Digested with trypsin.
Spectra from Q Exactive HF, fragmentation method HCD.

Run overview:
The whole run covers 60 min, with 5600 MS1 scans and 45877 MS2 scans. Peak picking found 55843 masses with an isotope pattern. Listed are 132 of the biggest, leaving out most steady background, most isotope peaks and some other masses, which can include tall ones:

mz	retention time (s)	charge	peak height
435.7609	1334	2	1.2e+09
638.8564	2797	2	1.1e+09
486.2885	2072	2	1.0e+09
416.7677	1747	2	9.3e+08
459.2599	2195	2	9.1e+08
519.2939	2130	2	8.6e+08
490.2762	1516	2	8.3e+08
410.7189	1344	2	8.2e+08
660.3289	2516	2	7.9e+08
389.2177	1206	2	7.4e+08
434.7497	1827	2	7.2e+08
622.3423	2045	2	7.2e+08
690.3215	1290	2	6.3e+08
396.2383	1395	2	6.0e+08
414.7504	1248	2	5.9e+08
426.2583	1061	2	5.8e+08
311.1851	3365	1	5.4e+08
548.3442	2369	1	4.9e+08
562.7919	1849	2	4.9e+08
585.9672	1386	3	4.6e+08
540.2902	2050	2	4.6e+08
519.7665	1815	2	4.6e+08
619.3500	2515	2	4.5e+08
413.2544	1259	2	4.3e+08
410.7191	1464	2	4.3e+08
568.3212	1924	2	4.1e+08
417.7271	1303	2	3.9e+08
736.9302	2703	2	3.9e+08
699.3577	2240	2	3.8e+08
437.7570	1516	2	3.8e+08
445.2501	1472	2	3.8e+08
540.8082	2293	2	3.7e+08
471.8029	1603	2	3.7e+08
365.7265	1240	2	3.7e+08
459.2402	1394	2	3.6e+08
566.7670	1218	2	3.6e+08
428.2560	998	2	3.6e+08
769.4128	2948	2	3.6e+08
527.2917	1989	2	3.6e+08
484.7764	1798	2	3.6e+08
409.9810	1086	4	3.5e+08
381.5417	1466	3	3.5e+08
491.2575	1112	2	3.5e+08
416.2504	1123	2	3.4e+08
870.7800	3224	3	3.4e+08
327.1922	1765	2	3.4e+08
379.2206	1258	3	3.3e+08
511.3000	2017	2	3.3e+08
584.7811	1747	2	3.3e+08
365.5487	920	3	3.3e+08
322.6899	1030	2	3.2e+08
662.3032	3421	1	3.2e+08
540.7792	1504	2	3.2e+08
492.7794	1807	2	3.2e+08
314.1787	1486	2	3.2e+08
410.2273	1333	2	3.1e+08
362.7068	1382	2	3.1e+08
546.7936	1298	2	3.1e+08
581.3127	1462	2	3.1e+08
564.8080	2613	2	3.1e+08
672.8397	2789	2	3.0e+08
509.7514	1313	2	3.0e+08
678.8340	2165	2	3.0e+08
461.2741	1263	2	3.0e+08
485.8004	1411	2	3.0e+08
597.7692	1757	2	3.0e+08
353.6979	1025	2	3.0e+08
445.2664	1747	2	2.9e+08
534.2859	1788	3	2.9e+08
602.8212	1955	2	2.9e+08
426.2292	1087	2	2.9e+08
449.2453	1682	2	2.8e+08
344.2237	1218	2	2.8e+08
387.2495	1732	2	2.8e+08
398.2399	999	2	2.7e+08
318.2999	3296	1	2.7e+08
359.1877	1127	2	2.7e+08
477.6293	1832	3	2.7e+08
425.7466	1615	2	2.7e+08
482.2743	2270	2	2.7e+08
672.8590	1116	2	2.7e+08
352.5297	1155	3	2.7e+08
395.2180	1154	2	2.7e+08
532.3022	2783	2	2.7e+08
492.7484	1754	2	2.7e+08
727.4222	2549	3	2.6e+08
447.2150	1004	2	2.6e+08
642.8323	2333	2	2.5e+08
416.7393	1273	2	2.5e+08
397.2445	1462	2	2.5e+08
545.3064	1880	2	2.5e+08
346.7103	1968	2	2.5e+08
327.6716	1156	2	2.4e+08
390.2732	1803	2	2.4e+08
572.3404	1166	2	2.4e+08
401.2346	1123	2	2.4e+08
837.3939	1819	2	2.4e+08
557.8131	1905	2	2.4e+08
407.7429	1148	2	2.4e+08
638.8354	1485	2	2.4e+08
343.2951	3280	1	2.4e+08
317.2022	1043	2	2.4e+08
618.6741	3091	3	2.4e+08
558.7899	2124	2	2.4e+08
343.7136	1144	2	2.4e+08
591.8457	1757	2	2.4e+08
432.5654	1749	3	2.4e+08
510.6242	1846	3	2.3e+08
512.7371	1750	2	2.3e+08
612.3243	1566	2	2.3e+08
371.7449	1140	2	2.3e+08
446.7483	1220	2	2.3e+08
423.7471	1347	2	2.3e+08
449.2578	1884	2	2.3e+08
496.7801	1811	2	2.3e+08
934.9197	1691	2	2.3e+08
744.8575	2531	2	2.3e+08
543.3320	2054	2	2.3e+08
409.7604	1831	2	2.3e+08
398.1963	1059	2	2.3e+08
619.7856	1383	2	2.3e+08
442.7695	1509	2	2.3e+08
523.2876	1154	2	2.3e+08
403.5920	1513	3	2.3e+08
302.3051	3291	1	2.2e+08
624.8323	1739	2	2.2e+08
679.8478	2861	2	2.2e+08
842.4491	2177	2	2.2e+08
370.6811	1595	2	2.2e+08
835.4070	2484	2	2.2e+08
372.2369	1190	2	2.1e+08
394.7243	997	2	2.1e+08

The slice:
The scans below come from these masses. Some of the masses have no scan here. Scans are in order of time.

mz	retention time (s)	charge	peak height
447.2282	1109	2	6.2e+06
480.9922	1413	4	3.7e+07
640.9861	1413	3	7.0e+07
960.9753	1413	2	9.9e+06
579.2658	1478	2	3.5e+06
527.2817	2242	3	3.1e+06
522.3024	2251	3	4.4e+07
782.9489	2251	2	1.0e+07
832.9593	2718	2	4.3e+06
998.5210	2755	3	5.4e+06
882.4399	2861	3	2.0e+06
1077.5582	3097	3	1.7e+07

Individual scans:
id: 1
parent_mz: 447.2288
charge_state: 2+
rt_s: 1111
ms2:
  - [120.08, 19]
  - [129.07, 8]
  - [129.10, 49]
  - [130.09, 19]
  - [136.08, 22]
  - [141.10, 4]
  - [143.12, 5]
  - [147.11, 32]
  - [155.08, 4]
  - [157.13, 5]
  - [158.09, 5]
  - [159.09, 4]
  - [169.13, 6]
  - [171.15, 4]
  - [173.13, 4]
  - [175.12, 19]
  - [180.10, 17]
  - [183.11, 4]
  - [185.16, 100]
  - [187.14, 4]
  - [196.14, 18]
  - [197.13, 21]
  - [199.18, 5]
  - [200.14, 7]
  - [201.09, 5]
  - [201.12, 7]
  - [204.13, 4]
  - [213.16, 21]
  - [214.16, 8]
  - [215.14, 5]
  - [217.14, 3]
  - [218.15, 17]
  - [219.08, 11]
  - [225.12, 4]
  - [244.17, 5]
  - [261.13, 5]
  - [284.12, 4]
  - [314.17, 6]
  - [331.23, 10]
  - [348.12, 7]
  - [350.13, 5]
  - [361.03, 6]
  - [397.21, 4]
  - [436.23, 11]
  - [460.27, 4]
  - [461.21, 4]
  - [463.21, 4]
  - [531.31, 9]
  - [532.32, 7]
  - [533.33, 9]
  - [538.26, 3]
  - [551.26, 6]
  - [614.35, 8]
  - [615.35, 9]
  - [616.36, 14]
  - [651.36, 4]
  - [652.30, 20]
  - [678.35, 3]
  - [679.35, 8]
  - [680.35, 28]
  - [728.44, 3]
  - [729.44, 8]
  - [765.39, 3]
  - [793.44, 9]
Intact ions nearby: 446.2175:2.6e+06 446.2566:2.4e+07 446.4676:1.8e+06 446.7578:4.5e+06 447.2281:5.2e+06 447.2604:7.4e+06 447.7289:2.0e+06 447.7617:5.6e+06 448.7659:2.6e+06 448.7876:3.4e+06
What each peak is: y1 +R at 175.12, y3 +NF at 436.23, y4 +D at 551.26, y5 +T at 652.30, y6 +L at 765.39, y1-NH3 at 158.09, b2-NH3 at 225.12, a2 at 214.16, immonium F at 120.08
Possible peptides:
1. QLTDNFR: 0.90

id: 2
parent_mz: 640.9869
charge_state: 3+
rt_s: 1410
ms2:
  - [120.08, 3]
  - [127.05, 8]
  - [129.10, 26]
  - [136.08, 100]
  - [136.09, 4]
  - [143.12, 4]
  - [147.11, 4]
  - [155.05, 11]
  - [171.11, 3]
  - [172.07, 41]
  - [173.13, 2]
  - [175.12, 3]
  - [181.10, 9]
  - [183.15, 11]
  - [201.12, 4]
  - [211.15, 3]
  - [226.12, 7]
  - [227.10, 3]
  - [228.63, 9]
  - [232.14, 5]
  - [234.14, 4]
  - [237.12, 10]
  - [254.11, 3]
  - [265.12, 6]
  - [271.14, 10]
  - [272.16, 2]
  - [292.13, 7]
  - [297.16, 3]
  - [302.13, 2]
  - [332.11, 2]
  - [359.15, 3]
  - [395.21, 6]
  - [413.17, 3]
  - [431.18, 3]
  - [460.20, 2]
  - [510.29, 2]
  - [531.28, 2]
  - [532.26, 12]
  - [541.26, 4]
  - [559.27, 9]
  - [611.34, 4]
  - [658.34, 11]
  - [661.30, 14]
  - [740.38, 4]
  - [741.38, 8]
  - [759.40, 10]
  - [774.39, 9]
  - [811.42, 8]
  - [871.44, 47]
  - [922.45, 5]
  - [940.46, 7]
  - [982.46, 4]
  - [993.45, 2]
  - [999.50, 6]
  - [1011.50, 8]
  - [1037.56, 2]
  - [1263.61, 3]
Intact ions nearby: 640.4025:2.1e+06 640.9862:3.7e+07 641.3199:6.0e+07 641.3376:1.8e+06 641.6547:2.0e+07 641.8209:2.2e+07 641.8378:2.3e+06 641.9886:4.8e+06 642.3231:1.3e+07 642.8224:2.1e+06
What each peak is: y1 +R at 175.12, y2 +G at 232.14, y3 +Y at 395.21, y4 +H at 532.26, y5 +E at 661.30, y6 +L at 774.39, y7 +P at 871.44, y8 +Q at 999.50, y10 +TY at 1263.61, b3 +KDD at 359.15, b4 +T at 460.20, b5 +V at 559.27, b6 +V at 658.34, b7 +T at 759.40, b8 +Y at 922.45, y8-NH3 at 982.46, b2-H2O at 226.12, b2-NH3 at 227.10, b5-H2O at 541.26, b7-H2O at 741.38, int(TV-CO) at 173.13, int(PL-CO) at 183.15, int(TV) at 201.12, int(PL) at 211.15, int(TY-CO) at 237.12, int(TY) at 265.12, int(YQ) at 292.13, int(DDT) at 332.11, int(DDTV) at 431.18, immonium Y at 136.08
Possible peptides:
1. KDDTVVTYQPLEHYGR: 0.99

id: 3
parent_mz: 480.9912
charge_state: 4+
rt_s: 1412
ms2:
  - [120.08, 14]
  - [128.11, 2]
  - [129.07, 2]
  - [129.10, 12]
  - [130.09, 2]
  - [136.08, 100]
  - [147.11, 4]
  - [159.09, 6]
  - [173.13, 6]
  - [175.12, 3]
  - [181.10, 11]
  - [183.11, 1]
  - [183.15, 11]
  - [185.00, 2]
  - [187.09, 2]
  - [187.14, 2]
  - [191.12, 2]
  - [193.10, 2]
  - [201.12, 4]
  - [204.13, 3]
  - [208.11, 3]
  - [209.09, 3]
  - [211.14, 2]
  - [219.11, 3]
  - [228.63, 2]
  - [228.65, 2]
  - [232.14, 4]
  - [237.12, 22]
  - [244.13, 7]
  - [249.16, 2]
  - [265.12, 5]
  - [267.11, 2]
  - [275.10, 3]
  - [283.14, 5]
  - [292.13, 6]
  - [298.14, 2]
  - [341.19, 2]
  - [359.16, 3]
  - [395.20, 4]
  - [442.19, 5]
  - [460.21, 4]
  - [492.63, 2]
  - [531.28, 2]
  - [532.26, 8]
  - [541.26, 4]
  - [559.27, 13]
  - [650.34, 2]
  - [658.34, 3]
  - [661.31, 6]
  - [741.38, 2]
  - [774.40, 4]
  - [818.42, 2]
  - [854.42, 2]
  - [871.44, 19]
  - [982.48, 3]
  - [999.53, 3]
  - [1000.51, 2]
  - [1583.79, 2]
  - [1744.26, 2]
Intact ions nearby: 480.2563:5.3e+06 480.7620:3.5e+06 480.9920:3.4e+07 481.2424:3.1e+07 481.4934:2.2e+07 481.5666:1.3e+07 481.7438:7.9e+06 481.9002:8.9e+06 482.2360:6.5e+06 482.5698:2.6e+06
Same neutral mass as scan 2, in a different charge state and at about the same time. The peaks in common include scan 2's b6, y1, y2, y3, y4, y5, y6 and y7.
What each peak is: y1 +R at 175.12, y2 +G at 232.14, y3 +Y at 395.20, y4 +H at 532.26, y5 +E at 661.31, y6 +L at 774.40, y7 +P at 871.44, b2 +KD at 244.13, b3 +D at 359.16, b4 +T at 460.21, b5 +V at 559.27, b6 +V at 658.34, y7-NH3 at 854.42, y8-NH3 at 982.48, b4-H2O at 442.19, b5-H2O at 541.26, b7-H2O at 741.38, a5 at 531.28, int(TV-CO) at 173.13, int(TV-H2O) at 183.11, int(PL-CO) at 183.15, int(TV) at 201.12, int(PL) at 211.14, int(TY-CO) at 237.12, int(TY) at 265.12, int(EH) at 267.11, int(YQ) at 292.13, immonium Y at 136.08
Possible peptides:
1. KDDTVVTYQPLEHYGR: 0.99

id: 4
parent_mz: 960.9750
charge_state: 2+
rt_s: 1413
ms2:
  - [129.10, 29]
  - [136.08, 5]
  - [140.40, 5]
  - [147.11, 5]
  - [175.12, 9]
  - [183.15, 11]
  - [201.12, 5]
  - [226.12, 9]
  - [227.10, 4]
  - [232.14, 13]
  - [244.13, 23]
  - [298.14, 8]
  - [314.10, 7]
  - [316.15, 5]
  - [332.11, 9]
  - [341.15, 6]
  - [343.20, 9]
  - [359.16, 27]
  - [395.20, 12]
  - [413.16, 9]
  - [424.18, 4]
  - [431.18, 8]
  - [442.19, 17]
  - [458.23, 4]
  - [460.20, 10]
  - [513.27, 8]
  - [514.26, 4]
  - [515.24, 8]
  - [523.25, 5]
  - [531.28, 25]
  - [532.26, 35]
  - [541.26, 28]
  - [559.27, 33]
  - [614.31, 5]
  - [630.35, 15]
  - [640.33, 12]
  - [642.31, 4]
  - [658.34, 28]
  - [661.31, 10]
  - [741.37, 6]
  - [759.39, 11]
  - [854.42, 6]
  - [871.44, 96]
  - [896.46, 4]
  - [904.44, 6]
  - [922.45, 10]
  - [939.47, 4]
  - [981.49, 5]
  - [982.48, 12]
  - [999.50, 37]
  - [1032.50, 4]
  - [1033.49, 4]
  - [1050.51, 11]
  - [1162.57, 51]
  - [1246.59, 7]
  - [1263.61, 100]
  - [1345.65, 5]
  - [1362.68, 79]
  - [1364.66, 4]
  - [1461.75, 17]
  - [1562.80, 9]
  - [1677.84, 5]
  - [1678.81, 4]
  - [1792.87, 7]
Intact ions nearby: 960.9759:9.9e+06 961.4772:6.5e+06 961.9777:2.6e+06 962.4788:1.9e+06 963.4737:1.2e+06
The same neutral mass as scan 3, in a different charge state and at about the same time. The peaks in common include scan 3's b5, b6, y1, y2, y3, y4, y5 and y7.
What each peak is: y1 +R at 175.12, y2 +G at 232.14, y3 +Y at 395.20, y4 +H at 532.26, y5 +E at 661.31, y7 +PL at 871.44, y8 +Q at 999.50, y9 +Y at 1162.57, y10 +T at 1263.61, y11 +V at 1362.68, y12 +V at 1461.75, y13 +T at 1562.80, y15 +DD at 1792.87, b2 +KD at 244.13, b3 +D at 359.16, b4 +T at 460.20, b5 +V at 559.27, b6 +V at 658.34, b7 +T at 759.39, b8 +Y at 922.45, b9 +Q at 1050.51, y4-NH3 at 515.24, y7-NH3 at 854.42, y8-H2O at 981.49, y8-NH3 at 982.48, y10-NH3 at 1246.59, y11-NH3 at 1345.65, b2-H2O at 226.12, b2-NH3 at 227.10, b3-H2O at 341.15, b4-H2O at 442.19, b5-H2O at 541.26, b6-H2O at 640.33, b7-H2O at 741.37, b8-H2O at 904.44, b9-H2O at 1032.50, b9-NH3 at 1033.49, a5 at 531.28, a6 at 630.35, int(TV) at 201.12, int(DTV-H2O) at 298.14, int(DDT-H2O) at 314.10, int(DTV) at 316.15, int(DDT) at 332.11, int(DDTV) at 431.18, immonium Y at 136.08
Possible peptides:
1. KDDTVVTYQPLEHYGR: 0.99

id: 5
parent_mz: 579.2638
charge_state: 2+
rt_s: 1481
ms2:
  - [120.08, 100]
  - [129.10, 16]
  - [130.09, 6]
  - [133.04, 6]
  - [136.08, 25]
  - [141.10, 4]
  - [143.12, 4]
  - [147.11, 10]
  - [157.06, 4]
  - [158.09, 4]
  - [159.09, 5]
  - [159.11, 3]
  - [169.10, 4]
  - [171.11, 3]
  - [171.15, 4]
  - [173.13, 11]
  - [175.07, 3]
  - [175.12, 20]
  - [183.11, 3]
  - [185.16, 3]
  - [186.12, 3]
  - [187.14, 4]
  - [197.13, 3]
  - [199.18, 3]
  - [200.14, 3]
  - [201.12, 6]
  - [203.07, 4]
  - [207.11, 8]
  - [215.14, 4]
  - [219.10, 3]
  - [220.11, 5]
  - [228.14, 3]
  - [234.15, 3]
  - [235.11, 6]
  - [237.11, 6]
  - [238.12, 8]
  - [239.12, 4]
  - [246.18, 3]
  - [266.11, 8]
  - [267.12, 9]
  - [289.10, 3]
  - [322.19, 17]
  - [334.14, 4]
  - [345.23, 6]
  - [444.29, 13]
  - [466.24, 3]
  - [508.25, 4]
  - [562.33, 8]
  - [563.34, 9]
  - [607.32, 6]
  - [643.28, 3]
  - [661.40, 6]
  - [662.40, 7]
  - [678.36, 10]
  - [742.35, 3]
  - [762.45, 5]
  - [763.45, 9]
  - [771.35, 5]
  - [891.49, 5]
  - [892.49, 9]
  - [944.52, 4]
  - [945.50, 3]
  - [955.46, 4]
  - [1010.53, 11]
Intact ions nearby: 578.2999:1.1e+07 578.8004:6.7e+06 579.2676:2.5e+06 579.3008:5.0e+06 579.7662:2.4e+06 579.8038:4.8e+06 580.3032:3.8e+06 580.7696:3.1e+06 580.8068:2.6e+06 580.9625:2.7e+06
What each peak is: y1 +R at 175.12, y2 +F at 322.19, y4 +AD at 508.25, y5 +V at 607.32, y6 +A at 678.36, y9 +GGY at 955.46, b2 +SD at 203.07, y1-NH3 at 158.09, a2 at 175.07, int(AV-CO) at 143.12, int(AV) at 171.11, int(YA-CO) at 207.11, int(YA) at 235.11, int(ADF) at 334.14, immonium F at 120.08, immonium Y at 136.08
Possible peptides:
1. SDGGYAVADFR: 0.99

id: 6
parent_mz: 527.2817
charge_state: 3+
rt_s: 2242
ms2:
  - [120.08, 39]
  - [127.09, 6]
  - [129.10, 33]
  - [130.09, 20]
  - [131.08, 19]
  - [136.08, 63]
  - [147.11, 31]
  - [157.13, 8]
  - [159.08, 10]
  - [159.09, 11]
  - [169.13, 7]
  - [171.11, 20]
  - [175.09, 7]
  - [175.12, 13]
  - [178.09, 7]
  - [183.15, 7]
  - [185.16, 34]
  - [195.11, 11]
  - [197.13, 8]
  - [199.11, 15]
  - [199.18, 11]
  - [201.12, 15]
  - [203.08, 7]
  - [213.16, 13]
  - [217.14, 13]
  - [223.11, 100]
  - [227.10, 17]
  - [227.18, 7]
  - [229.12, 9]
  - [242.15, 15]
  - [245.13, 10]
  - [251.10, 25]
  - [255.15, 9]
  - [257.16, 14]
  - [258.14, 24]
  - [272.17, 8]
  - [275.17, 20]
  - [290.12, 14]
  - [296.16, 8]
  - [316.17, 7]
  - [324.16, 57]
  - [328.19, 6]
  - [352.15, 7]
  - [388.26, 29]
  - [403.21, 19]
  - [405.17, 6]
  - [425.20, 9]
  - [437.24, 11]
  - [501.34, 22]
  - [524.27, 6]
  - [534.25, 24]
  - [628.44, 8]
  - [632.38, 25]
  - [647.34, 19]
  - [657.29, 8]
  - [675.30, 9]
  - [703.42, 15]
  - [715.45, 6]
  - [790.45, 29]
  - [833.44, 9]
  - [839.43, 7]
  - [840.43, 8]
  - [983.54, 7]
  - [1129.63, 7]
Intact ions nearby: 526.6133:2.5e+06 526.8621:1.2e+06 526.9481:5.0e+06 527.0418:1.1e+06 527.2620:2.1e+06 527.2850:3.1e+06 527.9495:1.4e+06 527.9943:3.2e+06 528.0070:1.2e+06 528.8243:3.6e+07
What each peak is: no assignments
Possible peptides: unknown
Several fragments fit a peptide of similar m/z: SYTPPEISAMILQK (3+), giving y1 at 147.11, b2 at 251.10, y2 at 275.17, b3 at 352.15, y3 at 388.26, y4 at 501.34, y5 at 632.38, b6 at 675.30, y6 at 703.42, y7 at 790.45, y10 at 1129.63

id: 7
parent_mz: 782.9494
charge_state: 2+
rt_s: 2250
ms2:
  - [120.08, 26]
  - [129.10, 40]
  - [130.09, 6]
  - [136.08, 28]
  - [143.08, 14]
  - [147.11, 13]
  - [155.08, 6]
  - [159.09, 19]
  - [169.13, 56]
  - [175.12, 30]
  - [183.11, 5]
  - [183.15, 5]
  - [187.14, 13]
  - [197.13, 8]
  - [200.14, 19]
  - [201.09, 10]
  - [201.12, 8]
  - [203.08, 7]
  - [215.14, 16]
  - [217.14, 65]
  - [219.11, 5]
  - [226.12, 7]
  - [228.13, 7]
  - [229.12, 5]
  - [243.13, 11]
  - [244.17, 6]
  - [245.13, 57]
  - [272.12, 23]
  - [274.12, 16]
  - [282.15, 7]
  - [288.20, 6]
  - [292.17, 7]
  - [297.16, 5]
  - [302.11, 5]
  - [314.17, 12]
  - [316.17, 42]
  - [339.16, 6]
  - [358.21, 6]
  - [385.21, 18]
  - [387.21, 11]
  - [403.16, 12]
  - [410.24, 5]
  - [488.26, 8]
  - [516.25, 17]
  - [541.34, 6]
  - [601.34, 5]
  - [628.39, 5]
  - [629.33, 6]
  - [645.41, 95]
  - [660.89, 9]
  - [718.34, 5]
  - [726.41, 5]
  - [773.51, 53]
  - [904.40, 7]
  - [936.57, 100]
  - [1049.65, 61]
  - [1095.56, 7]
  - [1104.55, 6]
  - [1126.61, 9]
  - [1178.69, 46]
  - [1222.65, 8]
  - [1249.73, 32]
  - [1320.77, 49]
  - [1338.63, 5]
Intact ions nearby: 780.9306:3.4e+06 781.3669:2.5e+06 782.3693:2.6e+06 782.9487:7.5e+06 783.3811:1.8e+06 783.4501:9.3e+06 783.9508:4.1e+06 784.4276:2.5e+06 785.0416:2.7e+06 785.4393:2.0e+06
What each peak is: y1 +R at 175.12, y2 +I at 288.20, y5 +PFI at 645.41, y6 +K at 773.51, y7 +Y at 936.57, y8 +L at 1049.65, y9 +E at 1178.69, y10 +A at 1249.73, y11 +A at 1320.77, y11(2+) at 660.89, y12(2+) +M at 726.41, b2 +LM at 245.13, b3 +A at 316.17, b4 +A at 387.21, b5 +E at 516.25, b6 +L at 629.33, y5-NH3 at 628.39, a2 at 217.14, a5 at 488.26, int(AA) at 143.08, int(AE) at 201.09, int(MA) at 203.08, int(EL-CO) at 215.14, int(EL) at 243.13, int(AAE) at 272.12, int(MAA) at 274.12, int(YK) at 292.17, int(AEL) at 314.17, int(PFI) at 358.21, int(AAEL) at 385.21, int(MAAE) at 403.16, immonium F at 120.08, immonium Y at 136.08
Possible peptides:
1. LMAAELYKPFIIR: 0.99

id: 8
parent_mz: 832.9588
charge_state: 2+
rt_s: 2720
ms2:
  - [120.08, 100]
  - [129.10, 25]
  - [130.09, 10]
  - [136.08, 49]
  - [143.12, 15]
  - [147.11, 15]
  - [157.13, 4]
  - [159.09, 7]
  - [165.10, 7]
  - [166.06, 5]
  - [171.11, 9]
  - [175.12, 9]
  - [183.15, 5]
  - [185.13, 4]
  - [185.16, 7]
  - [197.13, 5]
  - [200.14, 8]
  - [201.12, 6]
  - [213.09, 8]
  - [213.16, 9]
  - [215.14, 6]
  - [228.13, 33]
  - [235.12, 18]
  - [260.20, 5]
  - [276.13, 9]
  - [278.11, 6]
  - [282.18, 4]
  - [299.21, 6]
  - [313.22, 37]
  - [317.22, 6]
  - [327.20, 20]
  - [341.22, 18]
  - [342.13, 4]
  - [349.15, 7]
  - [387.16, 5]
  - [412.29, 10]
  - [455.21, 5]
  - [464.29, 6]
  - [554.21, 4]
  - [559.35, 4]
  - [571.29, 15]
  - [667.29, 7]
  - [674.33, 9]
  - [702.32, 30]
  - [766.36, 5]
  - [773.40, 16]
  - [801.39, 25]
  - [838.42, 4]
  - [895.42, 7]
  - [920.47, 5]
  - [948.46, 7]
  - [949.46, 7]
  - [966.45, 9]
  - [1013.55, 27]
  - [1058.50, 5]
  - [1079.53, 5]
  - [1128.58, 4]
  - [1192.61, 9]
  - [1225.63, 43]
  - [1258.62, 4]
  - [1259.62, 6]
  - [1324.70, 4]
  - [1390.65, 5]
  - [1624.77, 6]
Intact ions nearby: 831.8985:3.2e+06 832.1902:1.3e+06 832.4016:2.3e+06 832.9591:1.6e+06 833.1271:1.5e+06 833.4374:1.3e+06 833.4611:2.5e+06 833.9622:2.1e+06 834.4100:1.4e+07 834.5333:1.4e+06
What each peak is: y1 +K at 147.11, y2 +I at 260.20, y9 at 1013.55, y10 +D at 1128.58, y11 +P at 1225.63, y12 +V at 1324.70, b2 +LG at 171.11, b3 +G at 228.13, b4 +I at 341.22, y1-H2O at 129.10, y1-NH3 at 130.09, y3-H2O at 313.22, a2 at 143.12, a3 at 200.14, int(GGIV) at 327.20, int(PDE) at 342.13, int(PDPDE) at 554.21
Possible peptides:
1. LGGIVPDPDEVIEAIK: 0.99

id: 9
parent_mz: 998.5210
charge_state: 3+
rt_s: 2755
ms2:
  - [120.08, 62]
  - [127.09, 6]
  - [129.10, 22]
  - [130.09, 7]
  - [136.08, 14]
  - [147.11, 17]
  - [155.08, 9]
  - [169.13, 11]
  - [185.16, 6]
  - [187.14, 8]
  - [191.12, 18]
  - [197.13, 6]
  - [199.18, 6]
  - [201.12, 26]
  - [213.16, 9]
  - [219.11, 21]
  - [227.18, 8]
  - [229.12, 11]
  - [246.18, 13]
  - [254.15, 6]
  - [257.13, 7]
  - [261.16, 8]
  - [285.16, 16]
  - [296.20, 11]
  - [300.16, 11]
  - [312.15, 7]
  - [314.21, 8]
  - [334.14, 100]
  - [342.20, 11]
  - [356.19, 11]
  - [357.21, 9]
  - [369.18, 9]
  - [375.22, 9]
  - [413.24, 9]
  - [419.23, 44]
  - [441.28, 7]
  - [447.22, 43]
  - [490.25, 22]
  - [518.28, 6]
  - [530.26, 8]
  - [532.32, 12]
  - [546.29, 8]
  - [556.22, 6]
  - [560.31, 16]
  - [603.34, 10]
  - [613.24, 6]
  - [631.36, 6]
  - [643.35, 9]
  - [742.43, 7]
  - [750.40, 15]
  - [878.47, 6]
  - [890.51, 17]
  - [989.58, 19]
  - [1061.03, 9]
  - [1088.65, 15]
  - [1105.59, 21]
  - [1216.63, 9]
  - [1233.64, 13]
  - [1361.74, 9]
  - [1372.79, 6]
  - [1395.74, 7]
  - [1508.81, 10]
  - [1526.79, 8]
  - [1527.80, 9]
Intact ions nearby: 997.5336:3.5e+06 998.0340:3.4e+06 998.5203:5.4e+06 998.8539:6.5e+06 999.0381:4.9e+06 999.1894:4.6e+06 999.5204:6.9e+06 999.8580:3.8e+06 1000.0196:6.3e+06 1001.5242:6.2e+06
What each peak is: no assignments
Possible peptides: none found

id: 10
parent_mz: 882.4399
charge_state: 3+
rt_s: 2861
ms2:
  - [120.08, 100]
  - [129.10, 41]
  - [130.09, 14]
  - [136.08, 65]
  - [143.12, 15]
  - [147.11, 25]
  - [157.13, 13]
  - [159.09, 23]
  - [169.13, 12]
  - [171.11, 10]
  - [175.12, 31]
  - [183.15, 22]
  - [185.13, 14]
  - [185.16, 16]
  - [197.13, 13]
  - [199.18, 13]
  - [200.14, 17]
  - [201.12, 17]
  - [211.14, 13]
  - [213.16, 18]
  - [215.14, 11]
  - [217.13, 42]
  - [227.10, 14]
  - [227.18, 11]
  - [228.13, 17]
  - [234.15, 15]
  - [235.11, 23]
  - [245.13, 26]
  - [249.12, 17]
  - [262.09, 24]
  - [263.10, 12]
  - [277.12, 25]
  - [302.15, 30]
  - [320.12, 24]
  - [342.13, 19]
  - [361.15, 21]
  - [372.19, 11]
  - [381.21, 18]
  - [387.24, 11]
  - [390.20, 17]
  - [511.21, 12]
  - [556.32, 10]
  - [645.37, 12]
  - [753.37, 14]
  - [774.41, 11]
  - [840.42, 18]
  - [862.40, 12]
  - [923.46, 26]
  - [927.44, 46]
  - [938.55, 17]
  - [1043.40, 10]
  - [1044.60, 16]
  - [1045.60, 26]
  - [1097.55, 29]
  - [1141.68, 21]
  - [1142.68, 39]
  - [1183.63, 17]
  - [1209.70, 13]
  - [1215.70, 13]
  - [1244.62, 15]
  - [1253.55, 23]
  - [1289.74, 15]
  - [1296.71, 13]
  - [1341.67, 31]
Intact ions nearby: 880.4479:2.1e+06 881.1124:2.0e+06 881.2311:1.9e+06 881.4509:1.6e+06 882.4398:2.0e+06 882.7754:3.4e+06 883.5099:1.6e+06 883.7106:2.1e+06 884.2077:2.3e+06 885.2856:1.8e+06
What each peak is: y1 +K at 147.11, y2 +S at 234.15, y3 +F at 381.21, y7 at 753.37, y8 +S at 840.42, y9 +S at 927.44, y11 +GI at 1097.55, y12 +F at 1244.62, y13 +P at 1341.67, b2 +EF at 277.12, b3 +L at 390.20, b6 +LAA at 645.37, b7 +E at 774.41, y1-H2O at 129.10, y1-NH3 at 130.09, b3-H2O at 372.19, b5-H2O at 556.32, a2 at 249.12, int(PFG) at 302.15, immonium F at 120.08
Possible peptides:
1. EFLLAAESVDDIPFGISSSADVFSK as its M+1 isotope: 0.99

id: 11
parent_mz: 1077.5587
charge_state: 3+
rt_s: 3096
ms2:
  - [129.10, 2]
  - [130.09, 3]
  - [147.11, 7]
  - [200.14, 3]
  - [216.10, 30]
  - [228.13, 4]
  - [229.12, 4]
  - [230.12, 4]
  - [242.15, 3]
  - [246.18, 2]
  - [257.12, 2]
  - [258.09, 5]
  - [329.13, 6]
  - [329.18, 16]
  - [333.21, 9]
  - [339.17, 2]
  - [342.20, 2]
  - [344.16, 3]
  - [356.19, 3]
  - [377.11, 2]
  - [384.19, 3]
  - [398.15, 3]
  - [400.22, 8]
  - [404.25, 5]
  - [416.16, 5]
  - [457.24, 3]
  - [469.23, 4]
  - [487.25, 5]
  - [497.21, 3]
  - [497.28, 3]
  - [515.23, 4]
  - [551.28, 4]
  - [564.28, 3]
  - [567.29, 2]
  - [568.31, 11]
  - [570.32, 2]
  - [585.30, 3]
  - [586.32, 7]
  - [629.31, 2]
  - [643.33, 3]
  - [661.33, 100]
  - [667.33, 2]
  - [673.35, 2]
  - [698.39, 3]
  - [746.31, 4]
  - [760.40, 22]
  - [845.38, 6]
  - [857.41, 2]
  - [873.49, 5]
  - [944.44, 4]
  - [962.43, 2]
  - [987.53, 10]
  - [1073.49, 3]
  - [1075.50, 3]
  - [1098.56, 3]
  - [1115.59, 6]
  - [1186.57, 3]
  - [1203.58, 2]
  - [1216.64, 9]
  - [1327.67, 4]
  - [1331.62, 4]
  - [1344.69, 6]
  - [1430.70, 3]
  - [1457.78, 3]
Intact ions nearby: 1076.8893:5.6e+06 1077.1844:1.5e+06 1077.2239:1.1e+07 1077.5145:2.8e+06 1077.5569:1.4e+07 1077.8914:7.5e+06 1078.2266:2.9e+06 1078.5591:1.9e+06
What each peak is: y1 +K at 147.11, y2 +V at 246.18, y3 +S at 333.21, y4 +A at 404.25, y5 +C[Carbamidomethyl] at 564.28, y6 +P at 661.33, y7 +V at 760.40, y8 +I at 873.49, y9 +N at 987.53, y10 +Q at 1115.59, y11 +T at 1216.64, y12 +Q at 1344.69, y13 +L at 1457.78, b2 +TN at 216.10, b3 +I at 329.18, b4 +A at 400.22, b5 +S at 487.25, b6 +V at 586.32, b7 +S at 673.35, b9 +EC[Carbamidomethyl] at 962.43, b10 +I at 1075.50, b11 +Q at 1203.58, b12 +Q at 1331.62, b13 +V at 1430.70, y1-H2O at 129.10, y1-NH3 at 130.09, y6-H2O at 643.33, y10-NH3 at 1098.56, y12-NH3 at 1327.67, b6-H2O at 568.31, int(NI-CO) at 200.14, int(NI) at 228.13, int(VE) at 229.12, int(IQ) at 242.15, int(QQ) at 257.12, int(PC[Carbamidomethyl]) at 258.09, int(PC[Carbamidomethyl]A) at 329.13, int(VEL) at 342.20, int(TQN) at 344.16, int(QQV) at 356.19, int(SEC[Carbamidomethyl]) at 377.11, int(PC[Carbamidomethyl]AS) at 416.16, int(TQNI) at 457.24, int(PC[Carbamidomethyl]ASV) at 515.23
Possible peptides:
1. TNIASVSEC[Carbamidomethyl]IQQVVELLQTQNIVPC[Carbamidomethyl]ASVK as its M+2 isotope: 0.99

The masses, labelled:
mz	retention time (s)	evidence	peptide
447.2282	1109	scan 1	QLTDNFR
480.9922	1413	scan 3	KDDTVVTYQPLEHYGR
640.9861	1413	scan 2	KDDTVVTYQPLEHYGR
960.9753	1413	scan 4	KDDTVVTYQPLEHYGR
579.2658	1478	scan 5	SDGGYAVADFR
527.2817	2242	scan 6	no label
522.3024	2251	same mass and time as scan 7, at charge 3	LMAAELYKPFIIR
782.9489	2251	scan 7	LMAAELYKPFIIR
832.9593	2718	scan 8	LGGIVPDPDEVIEAIK
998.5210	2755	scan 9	no label
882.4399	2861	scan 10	EFLLAAESVDDIPFGISSSADVFSK as its M+1 isotope
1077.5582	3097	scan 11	TNIASVSEC[Carbamidomethyl]IQQVVELLQTQNIVPC[Carbamidomethyl]ASVK as its M+2 isotope